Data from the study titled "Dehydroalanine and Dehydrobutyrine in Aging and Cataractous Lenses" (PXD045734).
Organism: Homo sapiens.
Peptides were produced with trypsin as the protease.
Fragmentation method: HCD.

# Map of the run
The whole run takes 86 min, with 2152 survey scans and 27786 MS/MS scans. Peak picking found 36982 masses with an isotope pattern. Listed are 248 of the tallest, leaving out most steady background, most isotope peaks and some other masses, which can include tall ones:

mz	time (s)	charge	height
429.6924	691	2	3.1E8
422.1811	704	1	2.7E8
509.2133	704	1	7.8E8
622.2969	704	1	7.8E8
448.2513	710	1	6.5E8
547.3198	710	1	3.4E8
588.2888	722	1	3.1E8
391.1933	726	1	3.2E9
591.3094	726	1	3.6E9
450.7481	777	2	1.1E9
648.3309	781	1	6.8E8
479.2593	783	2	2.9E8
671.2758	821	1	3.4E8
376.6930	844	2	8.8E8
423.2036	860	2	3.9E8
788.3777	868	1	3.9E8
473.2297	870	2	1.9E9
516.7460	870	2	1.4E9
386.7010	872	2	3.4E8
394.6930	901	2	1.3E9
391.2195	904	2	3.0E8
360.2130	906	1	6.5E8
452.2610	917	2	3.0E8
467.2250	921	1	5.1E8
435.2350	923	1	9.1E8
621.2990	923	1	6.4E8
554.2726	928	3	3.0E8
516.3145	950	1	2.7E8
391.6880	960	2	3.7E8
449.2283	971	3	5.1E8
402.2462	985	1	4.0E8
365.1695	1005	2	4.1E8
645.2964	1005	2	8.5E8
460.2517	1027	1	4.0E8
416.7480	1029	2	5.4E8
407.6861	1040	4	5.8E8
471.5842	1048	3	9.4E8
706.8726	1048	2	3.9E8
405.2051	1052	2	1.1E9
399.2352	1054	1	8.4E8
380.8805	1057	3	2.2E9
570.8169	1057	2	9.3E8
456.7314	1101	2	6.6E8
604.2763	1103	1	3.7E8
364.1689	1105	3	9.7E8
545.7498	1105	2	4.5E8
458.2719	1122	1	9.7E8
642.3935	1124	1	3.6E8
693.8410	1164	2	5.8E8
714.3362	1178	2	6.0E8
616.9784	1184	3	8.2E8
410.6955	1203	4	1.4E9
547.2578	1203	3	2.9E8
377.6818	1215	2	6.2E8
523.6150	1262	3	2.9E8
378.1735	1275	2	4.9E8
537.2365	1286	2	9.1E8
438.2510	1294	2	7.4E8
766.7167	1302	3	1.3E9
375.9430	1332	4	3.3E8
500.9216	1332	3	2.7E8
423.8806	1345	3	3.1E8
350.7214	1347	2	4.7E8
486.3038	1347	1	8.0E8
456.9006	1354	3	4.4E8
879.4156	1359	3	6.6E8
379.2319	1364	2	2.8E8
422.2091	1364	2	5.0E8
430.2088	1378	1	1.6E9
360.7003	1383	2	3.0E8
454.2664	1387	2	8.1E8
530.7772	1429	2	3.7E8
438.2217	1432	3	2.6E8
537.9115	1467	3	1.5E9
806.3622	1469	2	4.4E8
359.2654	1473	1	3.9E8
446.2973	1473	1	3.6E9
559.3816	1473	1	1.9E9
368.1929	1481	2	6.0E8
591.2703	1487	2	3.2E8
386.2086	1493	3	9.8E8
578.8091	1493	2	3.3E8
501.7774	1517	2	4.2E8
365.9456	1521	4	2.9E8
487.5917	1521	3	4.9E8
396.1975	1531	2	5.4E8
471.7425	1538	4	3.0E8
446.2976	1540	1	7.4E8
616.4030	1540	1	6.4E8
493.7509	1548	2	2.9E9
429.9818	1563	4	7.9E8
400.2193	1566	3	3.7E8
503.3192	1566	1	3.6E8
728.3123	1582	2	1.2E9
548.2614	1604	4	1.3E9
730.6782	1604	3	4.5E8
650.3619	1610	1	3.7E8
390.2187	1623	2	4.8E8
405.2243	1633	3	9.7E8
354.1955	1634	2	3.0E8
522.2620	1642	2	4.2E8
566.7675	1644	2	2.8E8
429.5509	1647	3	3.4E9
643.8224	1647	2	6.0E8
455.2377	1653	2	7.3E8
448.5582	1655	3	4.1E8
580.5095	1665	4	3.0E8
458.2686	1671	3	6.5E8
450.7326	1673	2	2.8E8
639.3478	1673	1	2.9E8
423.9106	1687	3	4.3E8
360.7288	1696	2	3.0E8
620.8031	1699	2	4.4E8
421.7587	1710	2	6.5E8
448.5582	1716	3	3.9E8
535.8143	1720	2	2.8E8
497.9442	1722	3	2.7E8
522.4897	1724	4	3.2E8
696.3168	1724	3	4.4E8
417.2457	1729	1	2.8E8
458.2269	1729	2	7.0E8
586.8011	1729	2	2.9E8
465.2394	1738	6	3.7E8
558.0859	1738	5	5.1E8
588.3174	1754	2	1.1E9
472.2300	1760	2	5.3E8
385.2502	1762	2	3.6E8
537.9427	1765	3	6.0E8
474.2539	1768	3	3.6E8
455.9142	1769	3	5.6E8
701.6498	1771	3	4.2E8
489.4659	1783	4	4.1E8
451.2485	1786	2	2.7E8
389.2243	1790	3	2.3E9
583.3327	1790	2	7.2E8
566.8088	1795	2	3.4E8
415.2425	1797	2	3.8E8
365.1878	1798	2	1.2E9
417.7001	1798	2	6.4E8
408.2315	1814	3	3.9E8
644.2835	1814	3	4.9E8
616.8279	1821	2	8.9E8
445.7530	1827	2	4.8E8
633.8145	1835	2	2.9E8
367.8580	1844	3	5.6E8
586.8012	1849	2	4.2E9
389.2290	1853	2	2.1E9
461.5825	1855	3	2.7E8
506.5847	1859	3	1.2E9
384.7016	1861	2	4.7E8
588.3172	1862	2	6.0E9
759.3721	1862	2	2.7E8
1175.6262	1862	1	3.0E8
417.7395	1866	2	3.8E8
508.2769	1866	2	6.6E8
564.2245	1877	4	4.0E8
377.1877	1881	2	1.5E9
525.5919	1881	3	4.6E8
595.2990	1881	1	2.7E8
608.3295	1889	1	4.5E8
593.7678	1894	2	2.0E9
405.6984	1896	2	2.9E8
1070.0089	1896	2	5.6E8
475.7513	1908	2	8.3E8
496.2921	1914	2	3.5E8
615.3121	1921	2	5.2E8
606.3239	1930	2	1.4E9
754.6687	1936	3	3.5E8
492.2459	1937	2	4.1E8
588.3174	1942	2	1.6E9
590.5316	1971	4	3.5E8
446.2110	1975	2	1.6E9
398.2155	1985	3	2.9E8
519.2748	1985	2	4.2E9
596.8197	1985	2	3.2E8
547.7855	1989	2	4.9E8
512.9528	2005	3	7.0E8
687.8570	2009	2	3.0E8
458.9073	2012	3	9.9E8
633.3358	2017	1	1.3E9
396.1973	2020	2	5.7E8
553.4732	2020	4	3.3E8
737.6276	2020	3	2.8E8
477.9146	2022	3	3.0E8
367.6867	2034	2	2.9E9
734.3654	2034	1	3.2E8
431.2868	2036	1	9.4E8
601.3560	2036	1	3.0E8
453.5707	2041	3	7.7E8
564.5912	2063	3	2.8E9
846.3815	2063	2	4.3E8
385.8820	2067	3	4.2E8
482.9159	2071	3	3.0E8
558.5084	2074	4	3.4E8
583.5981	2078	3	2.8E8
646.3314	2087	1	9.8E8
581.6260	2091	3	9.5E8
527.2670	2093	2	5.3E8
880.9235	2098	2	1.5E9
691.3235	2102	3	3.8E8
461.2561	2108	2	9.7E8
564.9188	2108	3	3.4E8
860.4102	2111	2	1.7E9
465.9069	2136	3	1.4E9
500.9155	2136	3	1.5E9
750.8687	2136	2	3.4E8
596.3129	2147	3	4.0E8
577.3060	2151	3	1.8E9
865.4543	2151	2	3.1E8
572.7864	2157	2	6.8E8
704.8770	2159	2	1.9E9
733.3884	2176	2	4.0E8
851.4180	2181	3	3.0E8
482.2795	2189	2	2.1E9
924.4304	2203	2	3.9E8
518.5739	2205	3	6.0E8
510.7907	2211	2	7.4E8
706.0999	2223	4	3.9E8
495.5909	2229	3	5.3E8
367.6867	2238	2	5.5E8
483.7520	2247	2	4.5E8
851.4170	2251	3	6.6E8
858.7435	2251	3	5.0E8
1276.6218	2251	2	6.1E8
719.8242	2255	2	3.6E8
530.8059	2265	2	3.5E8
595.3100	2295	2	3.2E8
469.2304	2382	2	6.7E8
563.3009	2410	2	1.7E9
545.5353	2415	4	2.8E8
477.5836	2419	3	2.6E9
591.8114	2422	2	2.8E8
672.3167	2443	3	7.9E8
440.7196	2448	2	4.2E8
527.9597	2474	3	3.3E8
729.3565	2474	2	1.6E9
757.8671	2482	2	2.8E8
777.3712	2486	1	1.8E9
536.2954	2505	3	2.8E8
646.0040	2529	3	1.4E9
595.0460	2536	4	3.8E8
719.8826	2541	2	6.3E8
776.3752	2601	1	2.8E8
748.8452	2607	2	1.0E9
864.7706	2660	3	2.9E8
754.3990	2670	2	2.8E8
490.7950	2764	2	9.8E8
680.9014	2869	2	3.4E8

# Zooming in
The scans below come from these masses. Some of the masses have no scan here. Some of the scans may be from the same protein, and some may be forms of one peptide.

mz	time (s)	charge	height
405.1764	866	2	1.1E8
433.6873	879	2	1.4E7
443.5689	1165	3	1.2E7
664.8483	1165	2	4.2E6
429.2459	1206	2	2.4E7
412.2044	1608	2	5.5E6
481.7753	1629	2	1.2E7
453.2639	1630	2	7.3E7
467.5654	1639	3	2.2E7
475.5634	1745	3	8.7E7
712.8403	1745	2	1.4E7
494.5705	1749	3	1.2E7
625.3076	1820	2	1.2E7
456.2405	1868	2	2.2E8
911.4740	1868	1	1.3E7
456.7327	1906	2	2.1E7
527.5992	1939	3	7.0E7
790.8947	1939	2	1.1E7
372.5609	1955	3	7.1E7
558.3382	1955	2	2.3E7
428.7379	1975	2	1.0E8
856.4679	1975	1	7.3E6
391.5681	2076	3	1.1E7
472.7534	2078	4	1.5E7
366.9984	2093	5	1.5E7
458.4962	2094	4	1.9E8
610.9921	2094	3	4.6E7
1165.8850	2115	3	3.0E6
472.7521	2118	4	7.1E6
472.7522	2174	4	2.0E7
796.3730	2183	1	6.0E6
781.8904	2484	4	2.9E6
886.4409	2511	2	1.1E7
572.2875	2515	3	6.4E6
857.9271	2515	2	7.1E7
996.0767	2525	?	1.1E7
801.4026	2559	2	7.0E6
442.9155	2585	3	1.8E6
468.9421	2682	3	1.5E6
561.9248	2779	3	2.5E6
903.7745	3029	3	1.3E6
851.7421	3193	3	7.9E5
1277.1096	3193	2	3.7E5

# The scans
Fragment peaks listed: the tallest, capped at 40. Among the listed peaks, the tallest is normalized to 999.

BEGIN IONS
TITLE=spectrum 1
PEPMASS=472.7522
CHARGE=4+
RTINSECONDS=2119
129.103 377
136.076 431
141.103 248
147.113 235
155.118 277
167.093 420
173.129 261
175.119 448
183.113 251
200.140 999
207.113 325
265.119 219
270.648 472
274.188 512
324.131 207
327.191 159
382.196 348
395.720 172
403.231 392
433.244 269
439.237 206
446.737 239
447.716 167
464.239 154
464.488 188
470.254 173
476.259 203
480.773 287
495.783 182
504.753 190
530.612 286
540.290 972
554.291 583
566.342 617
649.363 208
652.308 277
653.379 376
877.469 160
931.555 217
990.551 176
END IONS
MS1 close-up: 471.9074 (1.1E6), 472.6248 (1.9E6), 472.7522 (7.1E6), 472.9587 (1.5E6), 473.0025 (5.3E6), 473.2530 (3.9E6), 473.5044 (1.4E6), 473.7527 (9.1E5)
ID: NIAYEH(+57.02)ILSHLHEVR
Est. probability: 0.35
Runners-up: (+57.02)-NIAYEHILSHLHEVR (0.35)
Positional isomers that this scan does not fully resolve.
Peaks accounted for (best match): Imm-Y (136.08), y1 (175.12), a2 (200.14), y4++ (270.65), y2 (274.19), EH(+57.02) internal (324.13), y5++ (327.19), y6++ (395.72), y3 (403.23), y10+++ (433.24), y7++ (439.24), y11+++ (476.26), y8++ (495.78), y12+++ (530.61), y4 (540.29), y13+++ (554.29), y10++ (649.36), y5 (653.38), y7 (877.47), y8 (990.55)

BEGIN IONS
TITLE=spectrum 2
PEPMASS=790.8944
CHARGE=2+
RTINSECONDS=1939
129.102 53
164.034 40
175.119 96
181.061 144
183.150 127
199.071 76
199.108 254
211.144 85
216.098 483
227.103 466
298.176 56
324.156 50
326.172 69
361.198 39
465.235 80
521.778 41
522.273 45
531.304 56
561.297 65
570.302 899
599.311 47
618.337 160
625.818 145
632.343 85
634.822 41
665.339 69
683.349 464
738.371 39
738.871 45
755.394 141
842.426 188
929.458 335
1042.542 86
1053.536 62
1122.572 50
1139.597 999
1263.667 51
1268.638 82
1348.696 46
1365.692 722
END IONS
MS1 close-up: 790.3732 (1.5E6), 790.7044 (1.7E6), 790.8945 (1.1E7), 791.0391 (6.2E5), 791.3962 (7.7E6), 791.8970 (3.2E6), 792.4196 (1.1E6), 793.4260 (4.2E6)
ID: SQPEPLSSHSGLWR
Est. probability: 0.99
Peaks accounted for: y1 (175.12), PL-CO internal (183.15), b2-NH3 (199.07), PE-CO internal (199.11), PL internal (211.14), b2 (216.10), PE internal (227.10), PLS internal (298.18), PEP internal (324.16), y2 (361.20), y8++ (465.24), y9++ (521.78), y4 (531.30), y10-H2O++ (561.30), y10++ (570.30), y5 (618.34), y11-H2O++ (625.82), y11++ (634.82), y12++ (683.35), y6-NH3 (738.37), y13-NH3++ (738.87), y6 (755.39), y7 (842.43), y8 (929.46), y9 (1042.54), y10-NH3 (1122.57), y10 (1139.60), y11 (1268.64), y12 (1365.69)

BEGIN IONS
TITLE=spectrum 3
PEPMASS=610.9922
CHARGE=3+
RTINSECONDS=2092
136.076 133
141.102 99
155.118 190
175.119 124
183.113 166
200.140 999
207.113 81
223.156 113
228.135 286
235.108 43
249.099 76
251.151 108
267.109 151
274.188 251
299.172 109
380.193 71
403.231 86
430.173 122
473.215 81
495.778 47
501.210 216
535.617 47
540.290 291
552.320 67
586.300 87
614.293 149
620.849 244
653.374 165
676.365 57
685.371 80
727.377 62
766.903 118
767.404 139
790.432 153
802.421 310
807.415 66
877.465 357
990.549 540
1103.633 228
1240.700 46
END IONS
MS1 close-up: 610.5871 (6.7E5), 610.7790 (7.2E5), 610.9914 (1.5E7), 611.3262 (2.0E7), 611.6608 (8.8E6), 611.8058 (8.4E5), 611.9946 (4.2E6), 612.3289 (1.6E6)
ID: NIAYEHILSHLHEVR
Est. probability: 0.99
Peaks accounted for: Imm-Y (136.08), y1 (175.12), a2 (200.14), AY-CO internal (207.11), HI-CO internal (223.16), b2 (228.14), AY internal (235.11), EH-H2O internal (249.10), HI internal (251.15), EH internal (267.11), y2 (274.19), b3 (299.17), EHI internal (380.19), y3 (403.23), YEH internal (430.17), y8++ (495.78), AYEH internal (501.21), y4 (540.29), y9++ (552.32), y10++ (620.85), y5 (653.37), y11-H2O++ (676.37), y11++ (685.37), y12++ (766.90), y12++ 13C (767.40), y6 (790.43), y13++ (802.42), y7 (877.47), y8 (990.55), y9 (1103.63), y10 (1240.70)

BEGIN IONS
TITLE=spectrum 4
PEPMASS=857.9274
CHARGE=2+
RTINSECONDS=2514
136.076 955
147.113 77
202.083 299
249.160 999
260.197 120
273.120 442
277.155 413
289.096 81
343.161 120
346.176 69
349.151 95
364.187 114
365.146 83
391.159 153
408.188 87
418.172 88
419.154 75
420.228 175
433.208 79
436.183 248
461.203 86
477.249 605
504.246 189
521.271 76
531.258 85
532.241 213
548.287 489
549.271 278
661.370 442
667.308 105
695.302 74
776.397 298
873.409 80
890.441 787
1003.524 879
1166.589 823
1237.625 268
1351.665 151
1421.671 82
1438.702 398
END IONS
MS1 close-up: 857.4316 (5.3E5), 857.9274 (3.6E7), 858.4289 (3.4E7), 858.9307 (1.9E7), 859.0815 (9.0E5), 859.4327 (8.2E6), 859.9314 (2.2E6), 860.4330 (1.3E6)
ID: LYSNAYLNDLAGC(+57.02)IK
Est. probability: 0.99
Peaks accounted for: Imm-Y (136.08), y1 (147.11), SN internal (202.08), a2 (249.16), y2 (260.20), SNA internal (273.12), b2 (277.16), AGC(+57.02) internal (289.10), LND internal (343.16), b3-H2O (346.18), NAY internal (349.15), b3 (364.19), YSN internal (365.15), y3 (420.23), YSNA internal (436.18), b4-NH3 (461.20), y4 (477.25), a5 (521.27), b5-H2O (531.26), b5-NH3 (532.24), y5 (548.29), b5 (549.27), y6 (661.37), b6-NH3 (695.30), y7 (776.40), y8-NH3 (873.41), y8 (890.44), y9 (1003.52), y10 (1166.59), y11 (1237.63), y12 (1351.67), y13-NH3 (1421.67), y13 (1438.70)

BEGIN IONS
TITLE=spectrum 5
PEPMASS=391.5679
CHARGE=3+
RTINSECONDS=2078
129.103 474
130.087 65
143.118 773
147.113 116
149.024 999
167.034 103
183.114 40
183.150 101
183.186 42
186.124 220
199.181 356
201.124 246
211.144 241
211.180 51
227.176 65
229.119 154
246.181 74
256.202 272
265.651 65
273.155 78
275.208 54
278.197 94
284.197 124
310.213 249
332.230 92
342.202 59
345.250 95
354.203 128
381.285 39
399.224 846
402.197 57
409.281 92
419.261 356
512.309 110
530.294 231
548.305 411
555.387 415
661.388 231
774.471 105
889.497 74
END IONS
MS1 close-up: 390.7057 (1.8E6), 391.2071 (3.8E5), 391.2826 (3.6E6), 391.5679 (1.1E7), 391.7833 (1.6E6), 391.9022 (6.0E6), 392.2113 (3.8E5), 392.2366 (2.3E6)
ID: (+57.02)-ILDLIESGKK
Est. probability: 0.70
Peaks accounted for: y1-H2O (129.10), y1-NH3 (130.09), a1 (143.12), y1 (147.11), GK internal (186.12), LI-CO internal (199.18), LD-CO internal (201.12), LI internal (227.18), LD internal (229.12), a2 (256.20), y5-H2O++ (265.65), SGK internal (273.16), y2 (275.21), b2 (284.20), y3 (332.23), LDL internal (342.20), b3 (399.22), ESGK internal (402.20), y4 (419.26), b4 (512.31), y5-H2O (530.29), y5 (548.31), y6 (661.39), y7 (774.47), y8 (889.50)

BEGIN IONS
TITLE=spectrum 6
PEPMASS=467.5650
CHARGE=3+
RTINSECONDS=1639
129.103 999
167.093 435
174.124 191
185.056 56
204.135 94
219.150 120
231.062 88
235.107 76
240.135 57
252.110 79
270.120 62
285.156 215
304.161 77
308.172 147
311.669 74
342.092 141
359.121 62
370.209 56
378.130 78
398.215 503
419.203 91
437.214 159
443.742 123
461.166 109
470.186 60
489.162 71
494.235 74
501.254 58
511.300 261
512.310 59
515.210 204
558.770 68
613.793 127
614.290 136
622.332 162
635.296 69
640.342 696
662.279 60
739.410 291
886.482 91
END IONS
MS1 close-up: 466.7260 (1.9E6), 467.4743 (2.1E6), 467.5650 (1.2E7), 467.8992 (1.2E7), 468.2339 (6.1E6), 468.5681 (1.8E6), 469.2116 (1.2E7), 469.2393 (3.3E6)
ID: (+57.02)-TM(+15.99)ENLVELHNK
Est. probability: 0.35
Peaks accounted for: y1-H2O (129.10), y5-H2O++ (311.67), y6++ (370.21), y3 (398.22), ELHN internal (494.24), y4 (511.30), y5-H2O (622.33), y5 (640.34), b5 (662.28), y6 (739.41)

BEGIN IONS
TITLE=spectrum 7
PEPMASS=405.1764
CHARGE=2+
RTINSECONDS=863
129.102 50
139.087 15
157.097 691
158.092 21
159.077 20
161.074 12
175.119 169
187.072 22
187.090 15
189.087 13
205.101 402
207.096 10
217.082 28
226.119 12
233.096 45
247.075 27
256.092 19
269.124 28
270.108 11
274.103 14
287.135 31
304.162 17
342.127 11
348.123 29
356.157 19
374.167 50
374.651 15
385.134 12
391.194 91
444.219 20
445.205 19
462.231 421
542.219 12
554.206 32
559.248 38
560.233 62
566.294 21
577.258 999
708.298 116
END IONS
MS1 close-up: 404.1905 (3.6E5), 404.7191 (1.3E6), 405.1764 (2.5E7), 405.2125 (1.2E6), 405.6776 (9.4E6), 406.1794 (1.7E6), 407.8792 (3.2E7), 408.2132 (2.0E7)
ID: TMDASER
Est. probability: 0.99
Peaks accounted for: y1-NH3 (158.09), AS internal (159.08), y1 (175.12), DA internal (187.07), SE-CO internal (189.09), a2 (205.10), SE internal (217.08), b2 (233.10), MD internal (247.08), DAS-H2O internal (256.09), DAS internal (274.10), y2-NH3 (287.14), y2 (304.16), b3 (348.12), y3-NH3 (374.17), y3 (391.19), y4-H2O (444.22), y4-NH3 (445.21), y4 (462.23), y5-H2O (559.25), y5-NH3 (560.23), y5 (577.26), y6 (708.30)

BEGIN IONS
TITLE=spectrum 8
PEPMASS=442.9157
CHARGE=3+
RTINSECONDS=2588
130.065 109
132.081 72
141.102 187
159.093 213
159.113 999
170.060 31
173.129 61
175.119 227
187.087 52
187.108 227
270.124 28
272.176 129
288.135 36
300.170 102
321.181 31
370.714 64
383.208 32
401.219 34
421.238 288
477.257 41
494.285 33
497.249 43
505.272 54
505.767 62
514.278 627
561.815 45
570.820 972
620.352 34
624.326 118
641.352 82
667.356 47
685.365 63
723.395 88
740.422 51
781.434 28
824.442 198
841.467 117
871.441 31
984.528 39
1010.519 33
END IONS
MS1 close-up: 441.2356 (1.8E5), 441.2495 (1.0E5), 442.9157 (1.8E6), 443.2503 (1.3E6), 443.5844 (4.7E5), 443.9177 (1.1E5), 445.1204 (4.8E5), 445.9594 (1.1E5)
ID: SVLWTVFYRR
Est. probability: 0.99
Peaks accounted for: Imm-W (159.09), a2 (159.11), y1 (175.12), b2 (187.11), WT-H2O internal (270.12), LW-CO internal (272.18), WT internal (288.14), LW internal (300.17), y4++ (321.18), y5++ (370.71), LWT-H2O internal (383.21), LWT internal (401.22), y6++ (421.24), y3-NH3 (477.26), y3 (494.29), y7-H2O++ (505.27), y7-NH3++ (505.77), y7++ (514.28), y8-H2O++ (561.82), y8++ (570.82), y9++ (620.35), y4-NH3 (624.33), y4 (641.35), y5-NH3 (723.40), y5 (740.42), y6-NH3 (824.44), y6 (841.47), y7-NH3 (1010.52)

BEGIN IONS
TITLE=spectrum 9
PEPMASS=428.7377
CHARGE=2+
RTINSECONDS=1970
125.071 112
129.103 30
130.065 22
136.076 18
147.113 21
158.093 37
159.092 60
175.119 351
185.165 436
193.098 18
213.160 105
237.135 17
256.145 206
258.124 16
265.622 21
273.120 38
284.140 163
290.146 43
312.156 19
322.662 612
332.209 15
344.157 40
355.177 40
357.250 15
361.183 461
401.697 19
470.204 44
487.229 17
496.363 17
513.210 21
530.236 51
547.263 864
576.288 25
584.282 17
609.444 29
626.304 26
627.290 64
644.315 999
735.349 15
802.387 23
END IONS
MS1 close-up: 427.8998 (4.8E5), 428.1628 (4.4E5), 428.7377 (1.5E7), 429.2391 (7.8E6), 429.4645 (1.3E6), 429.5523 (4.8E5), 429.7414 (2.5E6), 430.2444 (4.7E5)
ID: VLPWADR
Est. probability: 0.99
Peaks accounted for: y1-NH3 (158.09), Imm-W (159.09), y1 (175.12), a2 (185.17), b2 (213.16), PW-CO internal (256.15), WA internal (258.12), y4-NH3++ (265.62), y2-NH3 (273.12), PW internal (284.14), y2 (290.15), y5++ (322.66), y3-NH3 (344.16), PWA internal (355.18), y3 (361.18), PWAD internal (470.20), y4-NH3 (530.24), y4 (547.26), y5-H2O (626.30), y5-NH3 (627.29), y5 (644.32)

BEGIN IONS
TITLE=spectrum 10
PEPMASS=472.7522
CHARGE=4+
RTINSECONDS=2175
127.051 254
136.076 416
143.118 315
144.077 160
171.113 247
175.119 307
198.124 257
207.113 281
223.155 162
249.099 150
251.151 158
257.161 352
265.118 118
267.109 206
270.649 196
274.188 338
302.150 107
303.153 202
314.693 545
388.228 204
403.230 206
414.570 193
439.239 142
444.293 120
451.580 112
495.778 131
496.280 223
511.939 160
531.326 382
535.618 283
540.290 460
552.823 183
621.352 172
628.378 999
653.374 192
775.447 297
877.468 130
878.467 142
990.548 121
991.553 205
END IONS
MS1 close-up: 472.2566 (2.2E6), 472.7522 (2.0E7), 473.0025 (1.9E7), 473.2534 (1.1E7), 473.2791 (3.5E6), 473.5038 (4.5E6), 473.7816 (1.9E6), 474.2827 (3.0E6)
Against scan 3, this peptide measures about 57.02 Da heavier. Shared peaks include that scan's y1, y2, y3, y4, y5, y7, y8 and y8++.
ID: (+57.02)-NIAYEHILSHLHEVR
Est. probability: 0.55
Runners-up: NIAYEH(+57.02)ILSHLHEVR (0.10)
Positional isomers that this scan does not fully resolve.
Peaks accounted for (best match): Imm-Y (136.08), a1 (144.08), y1 (175.12), a2 (257.16), y4++ (270.65), y2 (274.19), y3 (403.23), y7++ (439.24), y8++ (495.78), y4 (540.29), y5 (653.37), y7 (877.47), y7 13C (878.47), y8 (990.55)

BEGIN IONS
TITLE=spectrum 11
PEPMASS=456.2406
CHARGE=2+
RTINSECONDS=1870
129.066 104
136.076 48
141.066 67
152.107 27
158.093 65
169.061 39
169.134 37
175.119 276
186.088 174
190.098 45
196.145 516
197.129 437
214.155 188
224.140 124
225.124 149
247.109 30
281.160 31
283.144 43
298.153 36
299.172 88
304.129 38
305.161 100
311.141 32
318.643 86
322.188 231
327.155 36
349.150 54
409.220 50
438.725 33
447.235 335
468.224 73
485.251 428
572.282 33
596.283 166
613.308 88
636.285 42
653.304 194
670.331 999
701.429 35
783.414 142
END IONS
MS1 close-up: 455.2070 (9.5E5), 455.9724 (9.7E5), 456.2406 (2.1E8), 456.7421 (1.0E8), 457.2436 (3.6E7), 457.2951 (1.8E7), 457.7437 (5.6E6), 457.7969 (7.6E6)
ID: QLGQYFR
Est. probability: 0.99
Peaks accounted for: Imm-Y (136.08), y1-NH3 (158.09), y1 (175.12), GQ internal (186.09), a2 (214.16), b2-H2O (224.14), b2-NH3 (225.12), b3-H2O (281.16), YF-CO internal (283.14), b3 (299.17), y2-NH3 (305.16), YF internal (311.14), y2 (322.19), y5-NH3++ (327.16), GQY internal (349.15), b4-H2O (409.22), precursor-H2O++ (447.24), y3-NH3 (468.22), y3 (485.25), b5-H2O (572.28), y4-NH3 (596.28), y4 (613.31), y5-NH3 (653.30), y5 (670.33), y6 (783.41)

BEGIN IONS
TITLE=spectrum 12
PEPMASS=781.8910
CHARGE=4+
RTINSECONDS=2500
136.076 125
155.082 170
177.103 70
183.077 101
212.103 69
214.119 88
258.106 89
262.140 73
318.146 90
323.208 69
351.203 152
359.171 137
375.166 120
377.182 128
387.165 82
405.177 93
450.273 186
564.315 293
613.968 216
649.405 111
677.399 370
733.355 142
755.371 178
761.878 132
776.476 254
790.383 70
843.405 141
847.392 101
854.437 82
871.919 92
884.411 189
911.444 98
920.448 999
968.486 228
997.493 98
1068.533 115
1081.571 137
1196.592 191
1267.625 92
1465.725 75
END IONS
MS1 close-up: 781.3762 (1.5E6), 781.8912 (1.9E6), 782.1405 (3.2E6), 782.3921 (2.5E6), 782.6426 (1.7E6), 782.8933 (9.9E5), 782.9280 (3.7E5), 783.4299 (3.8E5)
ID: EAGFPPGVVNIVPGYGPTAGAAISSH(+57.02)MDIDK
Est. probability: 0.20
Runners-up: EAGFPPGVVNIVPGYGPTAGAAISSHM(+57.02)DIDK (0.10)
Positional isomers that this scan does not fully resolve.
Peaks accounted for (best match): Imm-Y (136.08), b2-H2O (183.08), b3 (258.11), y2 (262.14), a4 (377.18), b4-H2O (387.17), b4 (405.18), b8 (755.37), b9 (854.44), b10 (968.49), b11 (1081.57)

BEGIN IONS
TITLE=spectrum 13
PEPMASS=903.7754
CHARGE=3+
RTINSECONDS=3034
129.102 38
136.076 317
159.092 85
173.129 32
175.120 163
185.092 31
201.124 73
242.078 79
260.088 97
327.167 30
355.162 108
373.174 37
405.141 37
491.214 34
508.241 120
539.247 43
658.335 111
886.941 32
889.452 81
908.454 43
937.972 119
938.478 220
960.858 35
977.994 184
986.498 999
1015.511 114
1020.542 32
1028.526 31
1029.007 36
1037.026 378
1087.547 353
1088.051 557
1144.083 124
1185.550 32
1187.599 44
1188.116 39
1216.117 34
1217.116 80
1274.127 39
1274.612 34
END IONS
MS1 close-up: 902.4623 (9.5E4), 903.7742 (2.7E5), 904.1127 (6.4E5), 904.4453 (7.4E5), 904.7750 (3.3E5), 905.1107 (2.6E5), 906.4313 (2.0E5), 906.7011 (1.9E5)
ID: YN(+0.98)GSLTTPPC(+57.02)YQSVLWTVFYRR
Est. probability: 0.90
Peaks accounted for: Imm-Y (136.08), Imm-W (159.09), SL-CO internal (173.13), y1 (175.12), SL internal (201.12), N(+0.98)GS-H2O internal (242.08), N(+0.98)GS internal (260.09), N(+0.98)GSL internal (373.17), b4-H2O (405.14), y13++ (889.45), y14++ (937.97), y14++ 13C (938.48), y15-NH3++ (977.99), y15++ (986.50), y16-NH3++ (1028.53), y16++ (1037.03), y17++ (1087.55), y17++ 13C (1088.05), y18++ (1144.08), y19++ (1187.60), y20++ (1216.12)

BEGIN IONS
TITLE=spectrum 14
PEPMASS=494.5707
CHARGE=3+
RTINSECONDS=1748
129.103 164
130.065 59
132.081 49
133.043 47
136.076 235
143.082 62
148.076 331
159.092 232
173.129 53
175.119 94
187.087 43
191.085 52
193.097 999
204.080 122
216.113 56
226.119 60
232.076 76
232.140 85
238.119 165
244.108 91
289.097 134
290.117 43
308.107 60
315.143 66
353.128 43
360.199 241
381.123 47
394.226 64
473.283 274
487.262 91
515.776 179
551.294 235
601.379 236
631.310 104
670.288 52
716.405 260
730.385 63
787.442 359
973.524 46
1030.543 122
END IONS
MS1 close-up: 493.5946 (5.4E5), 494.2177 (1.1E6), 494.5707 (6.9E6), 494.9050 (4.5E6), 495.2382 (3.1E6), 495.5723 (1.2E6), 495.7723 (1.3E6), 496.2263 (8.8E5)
ID: (+57.02)-YC(+57.02)AGWADKIQGR
Est. probability: 0.85
Peaks accounted for: Imm-C(cam) (133.04), Imm-Y (136.08), Imm-W (159.09), y1 (175.12), a1 (193.10), C(+57.02)A-CO internal (204.08), GW-CO internal (216.11), C(+57.02)A internal (232.08), y2 (232.14), GW internal (244.11), C(+57.02)AG internal (289.10), AGW internal (315.14), a2 (353.13), y3 (360.20), b2 (381.12), y7++ (394.23), y4 (473.28), y8++ (487.26), y9++ (515.78), y10++ (551.29), y5 (601.38), y11++ (631.31), y6 (716.41), y7 (787.44), y8 (973.52), y9 (1030.54)

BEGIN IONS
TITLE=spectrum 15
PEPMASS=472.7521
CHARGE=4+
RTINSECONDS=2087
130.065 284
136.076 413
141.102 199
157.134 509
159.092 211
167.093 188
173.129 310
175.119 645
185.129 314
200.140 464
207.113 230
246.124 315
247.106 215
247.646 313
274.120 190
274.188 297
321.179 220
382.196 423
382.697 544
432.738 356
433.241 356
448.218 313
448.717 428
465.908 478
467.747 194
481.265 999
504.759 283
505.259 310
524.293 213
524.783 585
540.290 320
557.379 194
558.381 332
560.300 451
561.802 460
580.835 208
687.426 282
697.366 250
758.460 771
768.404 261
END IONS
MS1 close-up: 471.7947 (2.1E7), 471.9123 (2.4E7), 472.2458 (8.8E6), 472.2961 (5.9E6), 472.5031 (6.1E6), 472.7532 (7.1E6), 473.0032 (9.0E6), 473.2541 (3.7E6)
Relative to scan 3, this peptide measures about 57.02 Da heavier. Shared peaks include scan 3's y1, y2 and y4. Moved by the same mass, divided by the ion's charge: that scan's y8++ to 524.29, y9++ to 580.84.
ID: NIAYEHILSH(+57.02)LHEVR
Est. probability: 0.70
Peaks accounted for: Imm-Y (136.08), y1 (175.12), a2 (200.14), y2 (274.19), y10+++ (433.24), y7++ (467.75), y8++ (524.29), y4 (540.29), y9++ (580.84)

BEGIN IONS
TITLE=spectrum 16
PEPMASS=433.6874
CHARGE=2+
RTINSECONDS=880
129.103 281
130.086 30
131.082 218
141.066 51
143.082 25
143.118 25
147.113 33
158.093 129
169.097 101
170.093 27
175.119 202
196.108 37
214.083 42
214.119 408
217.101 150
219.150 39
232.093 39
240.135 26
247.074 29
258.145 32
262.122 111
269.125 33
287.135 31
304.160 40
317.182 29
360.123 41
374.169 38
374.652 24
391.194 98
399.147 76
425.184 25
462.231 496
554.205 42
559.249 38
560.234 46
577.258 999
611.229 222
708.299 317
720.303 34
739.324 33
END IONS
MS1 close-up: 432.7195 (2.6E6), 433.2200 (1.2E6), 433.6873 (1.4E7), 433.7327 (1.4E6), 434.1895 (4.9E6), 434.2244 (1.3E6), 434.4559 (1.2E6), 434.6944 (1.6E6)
Relative to scan 7, the neutral mass is about 57.02 Da heavier. Recurring here: that scan's y1, y2, y3, y4, y5 and y6.
ID: (+57.02)-TMDASER
Est. probability: 0.90
Peaks accounted for: a1 (131.08), y1-NH3 (158.09), y1 (175.12), MD internal (247.07), a2 (262.12), y2-NH3 (287.14), y2 (304.16), y3-NH3 (374.17), y3 (391.19), y4 (462.23), y5-H2O (559.25), y5-NH3 (560.23), y5 (577.26), y6 (708.30)

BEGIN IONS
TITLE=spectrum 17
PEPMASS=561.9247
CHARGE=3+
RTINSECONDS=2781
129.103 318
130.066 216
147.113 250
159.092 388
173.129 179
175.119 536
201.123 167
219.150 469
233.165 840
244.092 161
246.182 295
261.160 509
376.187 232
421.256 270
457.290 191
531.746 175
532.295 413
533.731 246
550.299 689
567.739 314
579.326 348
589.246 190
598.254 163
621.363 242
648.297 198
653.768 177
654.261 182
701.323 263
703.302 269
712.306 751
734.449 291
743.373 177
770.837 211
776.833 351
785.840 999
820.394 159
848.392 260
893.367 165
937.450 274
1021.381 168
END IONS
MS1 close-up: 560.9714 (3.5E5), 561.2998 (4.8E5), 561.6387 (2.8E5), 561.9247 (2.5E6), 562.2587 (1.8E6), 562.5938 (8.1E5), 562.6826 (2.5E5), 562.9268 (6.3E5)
ID: IFVEESIYDEFVR, carrying a calcium ion in place of two protons (+37.947 Da) at an undetermined site
Est. probability: 0.90
Peaks accounted for: SI-CO internal (173.13), y1 (175.12), SI internal (201.12), a2 (233.17), b2 (261.16), FVE internal (376.19), y3 (421.26), y8++ (533.73), y4 (550.30), y9-H2O++ (589.25), y9++ (598.25), y10-H2O++ (653.77), y10-NH3++ (654.26), y11-H2O++ (703.30), y11++ (712.31), y12-H2O++ (776.83), y12++ (785.84)

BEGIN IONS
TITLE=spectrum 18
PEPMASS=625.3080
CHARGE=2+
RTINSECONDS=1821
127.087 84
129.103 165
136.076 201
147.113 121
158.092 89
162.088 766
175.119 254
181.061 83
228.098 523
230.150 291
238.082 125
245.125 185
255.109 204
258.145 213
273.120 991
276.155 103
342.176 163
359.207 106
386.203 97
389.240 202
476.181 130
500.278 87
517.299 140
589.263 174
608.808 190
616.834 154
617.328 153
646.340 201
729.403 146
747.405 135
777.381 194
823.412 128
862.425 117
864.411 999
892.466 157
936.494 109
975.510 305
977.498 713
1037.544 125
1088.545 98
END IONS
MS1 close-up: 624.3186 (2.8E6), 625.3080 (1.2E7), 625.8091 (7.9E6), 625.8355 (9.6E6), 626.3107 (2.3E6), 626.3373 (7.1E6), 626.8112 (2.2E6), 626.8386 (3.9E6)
ID: (+57.02)-SQISMEQLEK
Est. probability: 0.75
Peaks accounted for: y1-H2O (129.10), y1 (147.11), a2 (245.13), b2-H2O (255.11), y2-H2O (258.15), b2 (273.12), y2 (276.16), b3 (386.20), y3 (389.24), SMEQ internal (476.18), y4 (517.30), y5 (646.34), y6 (777.38), y7 (864.41), y8 (977.50)

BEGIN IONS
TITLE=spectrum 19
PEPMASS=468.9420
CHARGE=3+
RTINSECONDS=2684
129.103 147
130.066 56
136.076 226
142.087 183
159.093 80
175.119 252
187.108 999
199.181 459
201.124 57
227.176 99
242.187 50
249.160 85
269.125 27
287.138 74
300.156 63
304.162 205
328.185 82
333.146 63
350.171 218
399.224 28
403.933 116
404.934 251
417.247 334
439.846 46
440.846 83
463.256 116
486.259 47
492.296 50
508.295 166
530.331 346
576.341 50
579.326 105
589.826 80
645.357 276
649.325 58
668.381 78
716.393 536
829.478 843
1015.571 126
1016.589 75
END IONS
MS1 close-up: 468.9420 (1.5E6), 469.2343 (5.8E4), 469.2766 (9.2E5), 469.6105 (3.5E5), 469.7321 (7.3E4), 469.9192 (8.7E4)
ID: LLYK(+58.01)LADLIER
Est. probability: 0.75
Peaks accounted for: Imm-Y (136.08), y1 (175.12), a2 (199.18), b2 (227.18), y2-NH3 (287.14), LAD internal (300.16), y2 (304.16), YK(+58.01) internal (350.17), y3 (417.25), LYK(+58.01) internal (463.26), K(+58.01)LAD internal (486.26), y8++ (508.30), y4 (530.33), b4 (576.34), y9++ (589.83), y5 (645.36), y6 (716.39), y7 (829.48), y8 (1015.57)

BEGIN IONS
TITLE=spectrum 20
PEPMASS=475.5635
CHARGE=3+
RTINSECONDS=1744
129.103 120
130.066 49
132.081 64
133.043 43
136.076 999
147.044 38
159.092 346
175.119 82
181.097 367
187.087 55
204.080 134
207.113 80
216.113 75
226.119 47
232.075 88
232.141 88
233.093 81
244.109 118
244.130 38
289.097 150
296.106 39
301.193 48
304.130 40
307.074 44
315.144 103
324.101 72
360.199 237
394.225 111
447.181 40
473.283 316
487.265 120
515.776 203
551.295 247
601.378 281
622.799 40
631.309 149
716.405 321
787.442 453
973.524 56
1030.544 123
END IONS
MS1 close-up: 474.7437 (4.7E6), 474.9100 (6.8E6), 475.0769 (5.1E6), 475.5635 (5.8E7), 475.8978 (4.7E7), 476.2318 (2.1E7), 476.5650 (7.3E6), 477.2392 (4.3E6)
Compared with scan 14, the neutral mass is about 57.02 Da lighter. Shared peaks include that scan's y7, y7++, y8, y8++, y9, y9++, y10++ and y11++. Moved by the same mass: that scan's b2 to 324.10.
ID: YC(+57.02)AGWADKIQGR
Est. probability: 0.99
Peaks accounted for: Imm-C(cam) (133.04), Imm-Y (136.08), Imm-W (159.09), y1 (175.12), C(+57.02)A-CO internal (204.08), GW-CO internal (216.11), C(+57.02)A internal (232.08), y2 (232.14), GW internal (244.11), DK internal (244.13), C(+57.02)AG internal (289.10), a2 (296.11), y5++ (301.19), AGW internal (315.14), b2 (324.10), y3 (360.20), y7++ (394.23), y4 (473.28), y8++ (487.27), y9++ (515.78), y10++ (551.30), y5 (601.38), y11-NH3++ (622.80), y11++ (631.31), y6 (716.41), y7 (787.44), y8 (973.52), y9 (1030.54)

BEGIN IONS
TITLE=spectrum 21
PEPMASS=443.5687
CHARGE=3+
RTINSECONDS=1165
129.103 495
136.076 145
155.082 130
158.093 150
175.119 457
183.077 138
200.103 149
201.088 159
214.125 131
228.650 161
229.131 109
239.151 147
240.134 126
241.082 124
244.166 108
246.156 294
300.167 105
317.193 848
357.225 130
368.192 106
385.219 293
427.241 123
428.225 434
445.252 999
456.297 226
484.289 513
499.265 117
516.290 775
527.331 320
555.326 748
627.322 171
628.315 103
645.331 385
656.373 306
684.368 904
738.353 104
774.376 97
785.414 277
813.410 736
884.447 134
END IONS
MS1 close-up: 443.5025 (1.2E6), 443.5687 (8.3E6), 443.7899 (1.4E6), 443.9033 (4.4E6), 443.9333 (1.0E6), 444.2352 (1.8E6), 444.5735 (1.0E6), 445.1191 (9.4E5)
ID: VREVAEEAQAAR
Est. probability: 0.99
Peaks accounted for: y1-NH3 (158.09), y1 (175.12), AE-H2O internal (183.08), AQ internal (200.10), AE internal (201.09), y2-NH3 (229.13), b2-NH3 (239.15), y2 (246.16), y3-NH3 (300.17), y3 (317.19), a3 (357.23), b3-NH3 (368.19), b3 (385.22), y4-H2O (427.24), y4-NH3 (428.23), y4 (445.25), a4 (456.30), b4 (484.29), y5-NH3 (499.27), y5 (516.29), a5 (527.33), b5 (555.33), y6-H2O (627.32), y6 (645.33), a6 (656.37), b6 (684.37), y7 (774.38), a7 (785.41), b7 (813.41), b8 (884.45)

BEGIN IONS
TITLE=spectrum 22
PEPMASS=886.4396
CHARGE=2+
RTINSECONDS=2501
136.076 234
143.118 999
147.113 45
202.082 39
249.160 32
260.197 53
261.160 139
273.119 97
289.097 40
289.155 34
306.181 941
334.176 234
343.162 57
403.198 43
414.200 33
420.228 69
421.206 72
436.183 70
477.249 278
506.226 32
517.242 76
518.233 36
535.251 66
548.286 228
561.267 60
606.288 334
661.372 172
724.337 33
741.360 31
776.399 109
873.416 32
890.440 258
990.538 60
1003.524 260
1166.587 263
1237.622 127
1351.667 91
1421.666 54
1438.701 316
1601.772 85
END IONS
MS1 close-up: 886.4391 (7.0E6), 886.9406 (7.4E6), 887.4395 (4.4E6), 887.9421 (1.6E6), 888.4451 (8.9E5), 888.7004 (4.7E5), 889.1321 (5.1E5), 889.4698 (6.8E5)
Against scan 4, this peptide measures about 57.02 Da heavier. Shared peaks include that scan's y6, y7, y8, y9, y10, y11, y12 and y13. Moved by the same mass: that scan's b2 to 334.18, b3 to 421.21, b5 to 606.29.
ID: (+57.02)-LYSNAYLNDLAGC(+57.02)IK
Est. probability: 0.80
Peaks accounted for: Imm-Y (136.08), a1 (143.12), y1 (147.11), SN internal (202.08), y2 (260.20), SNA internal (273.12), AGC(+57.02) internal (289.10), a2 (306.18), b2 (334.18), LND internal (343.16), b3-H2O (403.20), NDLA internal (414.20), y3 (420.23), b3 (421.21), YSNA internal (436.18), y4 (477.25), YLND internal (506.23), b4-H2O (517.24), b4 (535.25), y5 (548.29), b5 (606.29), y6 (661.37), y7 (776.40), y8-NH3 (873.42), y8 (890.44), y9 (1003.52), y10 (1166.59), y11 (1237.62), y12 (1351.67), y13-NH3 (1421.67), y13 (1438.70), y14 (1601.77)

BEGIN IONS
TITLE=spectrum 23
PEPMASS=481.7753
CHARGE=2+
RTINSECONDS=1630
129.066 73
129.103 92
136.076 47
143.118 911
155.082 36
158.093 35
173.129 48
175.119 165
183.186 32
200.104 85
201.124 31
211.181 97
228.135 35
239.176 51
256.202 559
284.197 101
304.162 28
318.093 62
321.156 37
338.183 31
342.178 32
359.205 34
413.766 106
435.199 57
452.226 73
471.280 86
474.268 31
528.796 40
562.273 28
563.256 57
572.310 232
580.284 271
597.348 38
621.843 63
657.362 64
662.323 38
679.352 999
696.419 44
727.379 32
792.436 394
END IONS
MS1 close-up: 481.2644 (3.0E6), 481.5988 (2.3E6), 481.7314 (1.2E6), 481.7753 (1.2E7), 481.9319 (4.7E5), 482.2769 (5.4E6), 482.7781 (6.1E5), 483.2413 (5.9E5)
ID: (+57.02)-LLVQNYR
Est. probability: 0.85
Peaks accounted for: Imm-Y (136.08), a1 (143.12), y1-NH3 (158.09), y1 (175.12), VQ internal (228.14), a2 (256.20), b2 (284.20), y2-NH3 (321.16), y2 (338.18), VQN internal (342.18), y3-NH3 (435.20), y3 (452.23), y4-H2O (562.27), y4-NH3 (563.26), y4 (580.28), y5-NH3 (662.32), y5 (679.35), y6 (792.44)

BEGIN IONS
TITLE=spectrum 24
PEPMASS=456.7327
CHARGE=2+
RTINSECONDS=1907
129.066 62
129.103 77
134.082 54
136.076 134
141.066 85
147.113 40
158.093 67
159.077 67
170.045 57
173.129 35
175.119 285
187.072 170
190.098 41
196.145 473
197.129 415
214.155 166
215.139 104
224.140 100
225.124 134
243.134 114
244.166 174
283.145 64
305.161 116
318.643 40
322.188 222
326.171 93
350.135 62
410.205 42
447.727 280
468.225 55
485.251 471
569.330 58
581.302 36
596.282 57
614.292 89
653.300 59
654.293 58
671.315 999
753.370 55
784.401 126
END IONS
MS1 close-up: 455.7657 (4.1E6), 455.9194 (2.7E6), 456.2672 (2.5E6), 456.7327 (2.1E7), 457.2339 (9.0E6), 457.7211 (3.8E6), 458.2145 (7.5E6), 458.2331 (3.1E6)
Against scan 11, the neutral mass is about 0.98 Da heavier. Shared peaks include that scan's y1, y2 and y3. Shifted by that mass: that scan's y4 to 614.29, y5 to 671.32, y6 to 784.40.
ID: QLGQ(+0.98)YFR
Est. probability: 0.99
Peaks accounted for: Imm-Y (136.08), y1-NH3 (158.09), GQ(+0.98)-CO internal (159.08), y1 (175.12), GQ(+0.98) internal (187.07), a2 (214.16), b2-H2O (224.14), b2-NH3 (225.12), y2-NH3 (305.16), y2 (322.19), GQ(+0.98)Y internal (350.14), b4-H2O (410.21), precursor-H2O++ (447.73), y3-NH3 (468.23), y3 (485.25), y4-H2O (596.28), y4 (614.29), y5-NH3 (654.29), y5 (671.32), y6 (784.40)

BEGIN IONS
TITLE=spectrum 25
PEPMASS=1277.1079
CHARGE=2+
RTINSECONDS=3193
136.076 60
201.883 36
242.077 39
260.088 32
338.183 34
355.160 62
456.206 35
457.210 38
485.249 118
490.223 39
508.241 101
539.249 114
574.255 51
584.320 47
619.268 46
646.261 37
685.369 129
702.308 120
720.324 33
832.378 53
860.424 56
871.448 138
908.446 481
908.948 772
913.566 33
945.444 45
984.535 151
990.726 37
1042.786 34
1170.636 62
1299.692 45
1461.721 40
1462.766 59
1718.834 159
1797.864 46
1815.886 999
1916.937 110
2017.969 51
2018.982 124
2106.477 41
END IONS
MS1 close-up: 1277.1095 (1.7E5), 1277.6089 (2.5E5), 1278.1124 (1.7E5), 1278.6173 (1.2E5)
ID: YN(+0.98)GSLTTPPC(+57.02)YQSVLWTVFYR
Est. probability: 0.90
Peaks accounted for: Imm-Y (136.08), N(+0.98)GS-H2O internal (242.08), N(+0.98)GS internal (260.09), y2 (338.18), y3 (485.25), y4 (584.32), b6-H2O (619.27), PPC(+57.02)YQ internal (646.26), y5 (685.37), b7-H2O (720.32), y6 (871.45), y14++ (908.45), y14++ 13C (908.95), y7 (984.54), y9 (1170.64), y13 (1718.83), y14-H2O (1797.86), y14 (1815.89), y15 (1916.94), y16 (2017.97)

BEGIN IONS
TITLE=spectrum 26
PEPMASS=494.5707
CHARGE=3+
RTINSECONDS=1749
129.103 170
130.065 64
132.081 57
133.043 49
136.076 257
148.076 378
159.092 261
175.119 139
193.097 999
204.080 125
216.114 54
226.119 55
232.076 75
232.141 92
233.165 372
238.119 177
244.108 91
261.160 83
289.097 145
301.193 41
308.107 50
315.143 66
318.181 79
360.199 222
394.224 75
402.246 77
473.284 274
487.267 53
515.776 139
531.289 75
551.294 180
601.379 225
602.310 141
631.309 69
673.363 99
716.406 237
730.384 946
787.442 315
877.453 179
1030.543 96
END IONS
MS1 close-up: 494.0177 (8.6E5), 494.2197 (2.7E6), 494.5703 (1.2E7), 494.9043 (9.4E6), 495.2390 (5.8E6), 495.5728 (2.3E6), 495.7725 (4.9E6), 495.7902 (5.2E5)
Same precursor as scan 14 and at about the same time. Recurring here: that scan's y6, y7, y7++, y8++, y9, y9++, y10++ and y11++.
ID: (+57.02)-YC(+57.02)AGWADKIQGR
Est. probability: 0.90
Peaks accounted for: Imm-C(cam) (133.04), Imm-Y (136.08), Imm-W (159.09), y1 (175.12), a1 (193.10), C(+57.02)A-CO internal (204.08), GW-CO internal (216.11), C(+57.02)A internal (232.08), y2 (232.14), GW internal (244.11), C(+57.02)AG internal (289.10), y5++ (301.19), AGW internal (315.14), y3 (360.20), y7++ (394.22), y4 (473.28), y8++ (487.27), y9++ (515.78), y10++ (551.29), y5 (601.38), y11++ (631.31), y6 (716.41), y7 (787.44), y9 (1030.54)

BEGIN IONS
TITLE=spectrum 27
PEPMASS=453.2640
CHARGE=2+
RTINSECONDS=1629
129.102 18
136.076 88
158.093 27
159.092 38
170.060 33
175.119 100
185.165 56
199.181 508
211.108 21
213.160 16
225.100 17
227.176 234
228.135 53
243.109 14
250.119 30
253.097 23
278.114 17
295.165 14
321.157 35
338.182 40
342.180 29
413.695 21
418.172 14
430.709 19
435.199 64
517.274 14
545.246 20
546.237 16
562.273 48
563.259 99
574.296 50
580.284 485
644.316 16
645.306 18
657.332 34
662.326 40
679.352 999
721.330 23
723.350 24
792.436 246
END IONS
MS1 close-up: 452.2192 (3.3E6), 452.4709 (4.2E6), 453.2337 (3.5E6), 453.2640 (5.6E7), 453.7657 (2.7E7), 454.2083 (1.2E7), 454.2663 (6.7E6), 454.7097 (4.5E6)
Against scan 23, this peptide measures about 57.02 Da lighter. Recurring here: that scan's y1, y2, y4, y5 and y6. Moved by the same mass: scan 23's b2 to 227.18.
ID: LLVQNYR
Est. probability: 0.99
Peaks accounted for: Imm-Y (136.08), y1-NH3 (158.09), y1 (175.12), LV-CO internal (185.17), a2 (199.18), LV internal (213.16), b2 (227.18), VQ internal (228.14), QN internal (243.11), NY-CO internal (250.12), NY internal (278.11), y2-NH3 (321.16), y2 (338.18), VQN internal (342.18), y3-NH3 (435.20), y4-H2O (562.27), y4-NH3 (563.26), y4 (580.28), y5-NH3 (662.33), y5 (679.35), y6 (792.44)

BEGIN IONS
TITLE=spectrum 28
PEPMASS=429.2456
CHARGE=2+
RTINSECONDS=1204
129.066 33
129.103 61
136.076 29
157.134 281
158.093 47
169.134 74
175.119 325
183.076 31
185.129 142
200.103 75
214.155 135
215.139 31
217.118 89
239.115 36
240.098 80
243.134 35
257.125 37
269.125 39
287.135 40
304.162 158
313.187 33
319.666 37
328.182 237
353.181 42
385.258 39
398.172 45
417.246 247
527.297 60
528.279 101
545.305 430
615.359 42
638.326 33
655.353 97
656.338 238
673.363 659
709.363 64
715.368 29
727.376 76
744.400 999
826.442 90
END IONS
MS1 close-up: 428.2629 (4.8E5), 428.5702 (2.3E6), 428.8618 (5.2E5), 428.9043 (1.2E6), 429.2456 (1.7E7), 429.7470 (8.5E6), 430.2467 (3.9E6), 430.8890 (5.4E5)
ID: IAQQLER
Est. probability: 0.50
Runners-up: LAQQLER (0.50)
These differ only by I and L, which have the same mass.
Peaks accounted for (best match): a2 (157.13), y1-NH3 (158.09), y1 (175.12), b2 (185.13), AQ internal (200.10), LE-CO internal (215.14), LE internal (243.13), QQ internal (257.13), y2-NH3 (287.14), y2 (304.16), b3 (313.19), y5-H2O++ (328.18), y3 (417.25), y4-H2O (527.30), y4-NH3 (528.28), y4 (545.31), y5-H2O (655.35), y5-NH3 (656.34), y5 (673.36), y6-NH3 (727.38), y6 (744.40)

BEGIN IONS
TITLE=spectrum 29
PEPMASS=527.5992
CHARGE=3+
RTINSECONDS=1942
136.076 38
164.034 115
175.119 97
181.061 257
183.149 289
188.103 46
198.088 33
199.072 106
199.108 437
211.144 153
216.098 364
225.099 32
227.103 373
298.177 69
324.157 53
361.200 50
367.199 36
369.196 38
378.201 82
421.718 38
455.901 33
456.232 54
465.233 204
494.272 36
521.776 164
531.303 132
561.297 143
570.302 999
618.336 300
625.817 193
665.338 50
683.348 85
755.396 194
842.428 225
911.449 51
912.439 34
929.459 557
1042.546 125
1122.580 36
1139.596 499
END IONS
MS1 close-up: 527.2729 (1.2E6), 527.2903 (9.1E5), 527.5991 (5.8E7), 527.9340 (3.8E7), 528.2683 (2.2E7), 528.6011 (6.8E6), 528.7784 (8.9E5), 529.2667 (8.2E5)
The same neutral mass as scan 2, at another charge and at about the same time. Recurring here: that scan's y7, y8, y8++, y9, y9++, y10, y10++ and y12++.
ID: SQPEPLSSHSGLWR
Est. probability: 0.99
Peaks accounted for: y1 (175.12), PL-CO internal (183.15), a2 (188.10), b2-H2O (198.09), b2-NH3 (199.07), PE-CO internal (199.11), PL internal (211.14), b2 (216.10), SH internal (225.10), PE internal (227.10), PLS internal (298.18), PEP internal (324.16), y2 (361.20), y6-H2O++ (369.20), y6++ (378.20), y7++ (421.72), y12+++ (455.90), y8-H2O++ (456.23), y8++ (465.23), y9++ (521.78), y4 (531.30), y10-H2O++ (561.30), y10++ (570.30), y5 (618.34), y11-H2O++ (625.82), y12++ (683.35), y6 (755.40), y7 (842.43), y8-H2O (911.45), y8-NH3 (912.44), y8 (929.46), y9 (1042.55), y10-NH3 (1122.58), y10 (1139.60)

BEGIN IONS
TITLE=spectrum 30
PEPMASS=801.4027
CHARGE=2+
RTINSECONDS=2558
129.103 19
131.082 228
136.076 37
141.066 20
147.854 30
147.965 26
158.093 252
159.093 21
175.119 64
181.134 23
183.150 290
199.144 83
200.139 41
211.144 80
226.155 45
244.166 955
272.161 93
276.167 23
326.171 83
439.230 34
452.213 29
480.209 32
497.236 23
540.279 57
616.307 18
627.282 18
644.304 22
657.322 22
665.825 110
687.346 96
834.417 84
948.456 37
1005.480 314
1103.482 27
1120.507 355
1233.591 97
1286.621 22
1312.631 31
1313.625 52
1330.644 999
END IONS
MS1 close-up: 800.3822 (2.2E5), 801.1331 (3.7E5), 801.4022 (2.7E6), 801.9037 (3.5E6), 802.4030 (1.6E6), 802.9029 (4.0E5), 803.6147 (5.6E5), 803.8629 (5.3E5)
ID: (+57.02)-TIPIDGNFFTYTR
Est. probability: 0.65
Peaks accounted for: a1 (131.08), Imm-Y (136.08), y1-NH3 (158.09), y1 (175.12), IP-CO internal (183.15), IP internal (211.14), a2 (244.17), b2 (272.16), y2 (276.17), PID internal (326.17), y3 (439.23), PIDGN internal (497.24), y4 (540.28), PIDGNF internal (644.30), y11++ (665.83), y5 (687.35), y6 (834.42), y7 (948.46), y8 (1005.48), y9-NH3 (1103.48), y9 (1120.51), y10 (1233.59), y11-H2O (1312.63), y11-NH3 (1313.63), y11 (1330.64)

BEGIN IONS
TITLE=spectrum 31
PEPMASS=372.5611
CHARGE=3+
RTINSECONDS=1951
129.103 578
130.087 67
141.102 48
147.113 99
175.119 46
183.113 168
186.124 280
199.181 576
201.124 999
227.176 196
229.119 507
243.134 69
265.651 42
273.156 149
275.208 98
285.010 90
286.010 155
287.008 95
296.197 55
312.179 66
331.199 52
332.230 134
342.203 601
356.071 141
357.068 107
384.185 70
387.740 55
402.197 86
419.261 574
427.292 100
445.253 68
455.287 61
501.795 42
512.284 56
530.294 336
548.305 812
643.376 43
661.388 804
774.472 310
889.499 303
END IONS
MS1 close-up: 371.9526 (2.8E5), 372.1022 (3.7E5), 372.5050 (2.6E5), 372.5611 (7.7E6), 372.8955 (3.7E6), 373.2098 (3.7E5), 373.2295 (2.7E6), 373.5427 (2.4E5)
ID: ILDLIESGKK
Est. probability: 0.99
Peaks accounted for: y1-H2O (129.10), y1-NH3 (130.09), y1 (147.11), GK internal (186.12), a2 (199.18), LD-CO internal (201.12), b2 (227.18), LD internal (229.12), IE internal (243.13), y5-H2O++ (265.65), SGK internal (273.16), y2 (275.21), y6++ (331.20), y3 (332.23), b3 (342.20), y7++ (387.74), ESGK internal (402.20), y4 (419.26), a4 (427.29), y8++ (445.25), b4 (455.29), y9++ (501.80), y5-H2O (530.29), y5 (548.31), y6-H2O (643.38), y6 (661.39), y7 (774.47), y8 (889.50)

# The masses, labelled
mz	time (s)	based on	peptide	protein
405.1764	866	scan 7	TMDASER	ALDH1A1
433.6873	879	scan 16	(+57.02)-TMDASER	ALDH1A1
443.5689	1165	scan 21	VREVAEEAQAAR	PRX
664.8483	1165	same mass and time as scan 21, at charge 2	VREVAEEAQAAR	PRX
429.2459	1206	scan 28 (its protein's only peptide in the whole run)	IAQQLER (I or L uncertain)	CEP135 (or a close relative) (rests on one peptide)
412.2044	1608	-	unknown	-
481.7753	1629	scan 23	(+57.02)-LLVQNYR	CA14
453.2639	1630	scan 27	LLVQNYR	CA14
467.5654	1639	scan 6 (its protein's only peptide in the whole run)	(+57.02)-TM(+15.99)ENLVELHNK (only a guess)	TULP3, if the peptide is right (rests on one peptide)
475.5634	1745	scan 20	YC(+57.02)AGWADKIQGR	ALDH1A1
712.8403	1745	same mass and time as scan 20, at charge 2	YC(+57.02)AGWADKIQGR	ALDH1A1
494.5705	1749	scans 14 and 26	(+57.02)-YC(+57.02)AGWADKIQGR	ALDH1A1
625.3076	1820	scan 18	(+57.02)-SQISMEQLEK (uncertain)	CA14, if the peptide is right
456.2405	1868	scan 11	QLGQYFR	CA14
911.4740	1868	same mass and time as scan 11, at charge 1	QLGQYFR	CA14
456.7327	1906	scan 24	QLGQ(+0.98)YFR	CA14
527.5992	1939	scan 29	SQPEPLSSHSGLWR	TMEM114
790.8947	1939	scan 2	SQPEPLSSHSGLWR	TMEM114
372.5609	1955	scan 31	ILDLIESGKK	ALDH1A1
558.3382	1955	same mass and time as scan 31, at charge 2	ILDLIESGKK	ALDH1A1
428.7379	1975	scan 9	VLPWADR	LGSN
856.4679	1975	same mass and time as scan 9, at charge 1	VLPWADR	LGSN
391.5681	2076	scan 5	(+57.02)-ILDLIESGKK (uncertain)	ALDH1A1, if the peptide is right
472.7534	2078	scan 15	NIAYEHILSH(+57.02)LHEVR (uncertain)	CA14, if the peptide is right
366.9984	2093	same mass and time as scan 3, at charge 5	NIAYEHILSHLHEVR	CA14
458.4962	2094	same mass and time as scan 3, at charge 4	NIAYEHILSHLHEVR	CA14
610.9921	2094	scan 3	NIAYEHILSHLHEVR	CA14
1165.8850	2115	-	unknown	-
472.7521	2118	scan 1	NIAYEH(+57.02)ILSHLHEVR (only a guess)	CA14, if the peptide is right
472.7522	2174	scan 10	(+57.02)-NIAYEHILSHLHEVR (uncertain)	CA14, if the peptide is right
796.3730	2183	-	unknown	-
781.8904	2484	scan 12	EAGFPPGVVNIVPGYGPTAGAAISSH(+57.02)MDIDK (only a guess)	ALDH1A1, if the peptide is right
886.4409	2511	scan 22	(+57.02)-LYSNAYLNDLAGC(+57.02)IK (uncertain)	ALDH1A1, if the peptide is right
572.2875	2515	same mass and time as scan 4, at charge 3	LYSNAYLNDLAGC(+57.02)IK	ALDH1A1
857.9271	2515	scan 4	LYSNAYLNDLAGC(+57.02)IK	ALDH1A1
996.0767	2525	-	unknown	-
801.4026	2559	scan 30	(+57.02)-TIPIDGNFFTYTR (uncertain)	ALDH1A1, if the peptide is right
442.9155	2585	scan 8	SVLWTVFYRR	CA14
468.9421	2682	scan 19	LLYK(+58.01)LADLIER (uncertain)	ALDH1A1, if the peptide is right
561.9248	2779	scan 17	IFVEESIYDEFVR, carrying a calcium ion in place of two protons (+37.947 Da) at an undetermined site	ALDH1A1
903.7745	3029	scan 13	YN(+0.98)GSLTTPPC(+57.02)YQSVLWTVFYRR	CA14
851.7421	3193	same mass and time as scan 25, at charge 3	YN(+0.98)GSLTTPPC(+57.02)YQSVLWTVFYR	CA14
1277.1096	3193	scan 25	YN(+0.98)GSLTTPPC(+57.02)YQSVLWTVFYR	CA14

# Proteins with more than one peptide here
- Scans 3, 8, 11, 13, 23, 24, 25 and 27: 6 peptides of Carbonic anhydrase 14 (CA14, Q9ULX7). These scans cover residues 171-185, 205-233 and 258-264 of its 337 residues. Scans 1, 10, 15 and 18 may belong here too.
- Scans 4, 7, 14, 16, 17, 20, 26 and 31: 5 peptides of Aldehyde dehydrogenase 1A1 (ALDH1A1, P00352). These scans cover residues 79-85, 114-128, 132-143, 309-321 and 354-363 of its 501 residues. Scans 5, 12, 19, 22 and 30 may belong here too.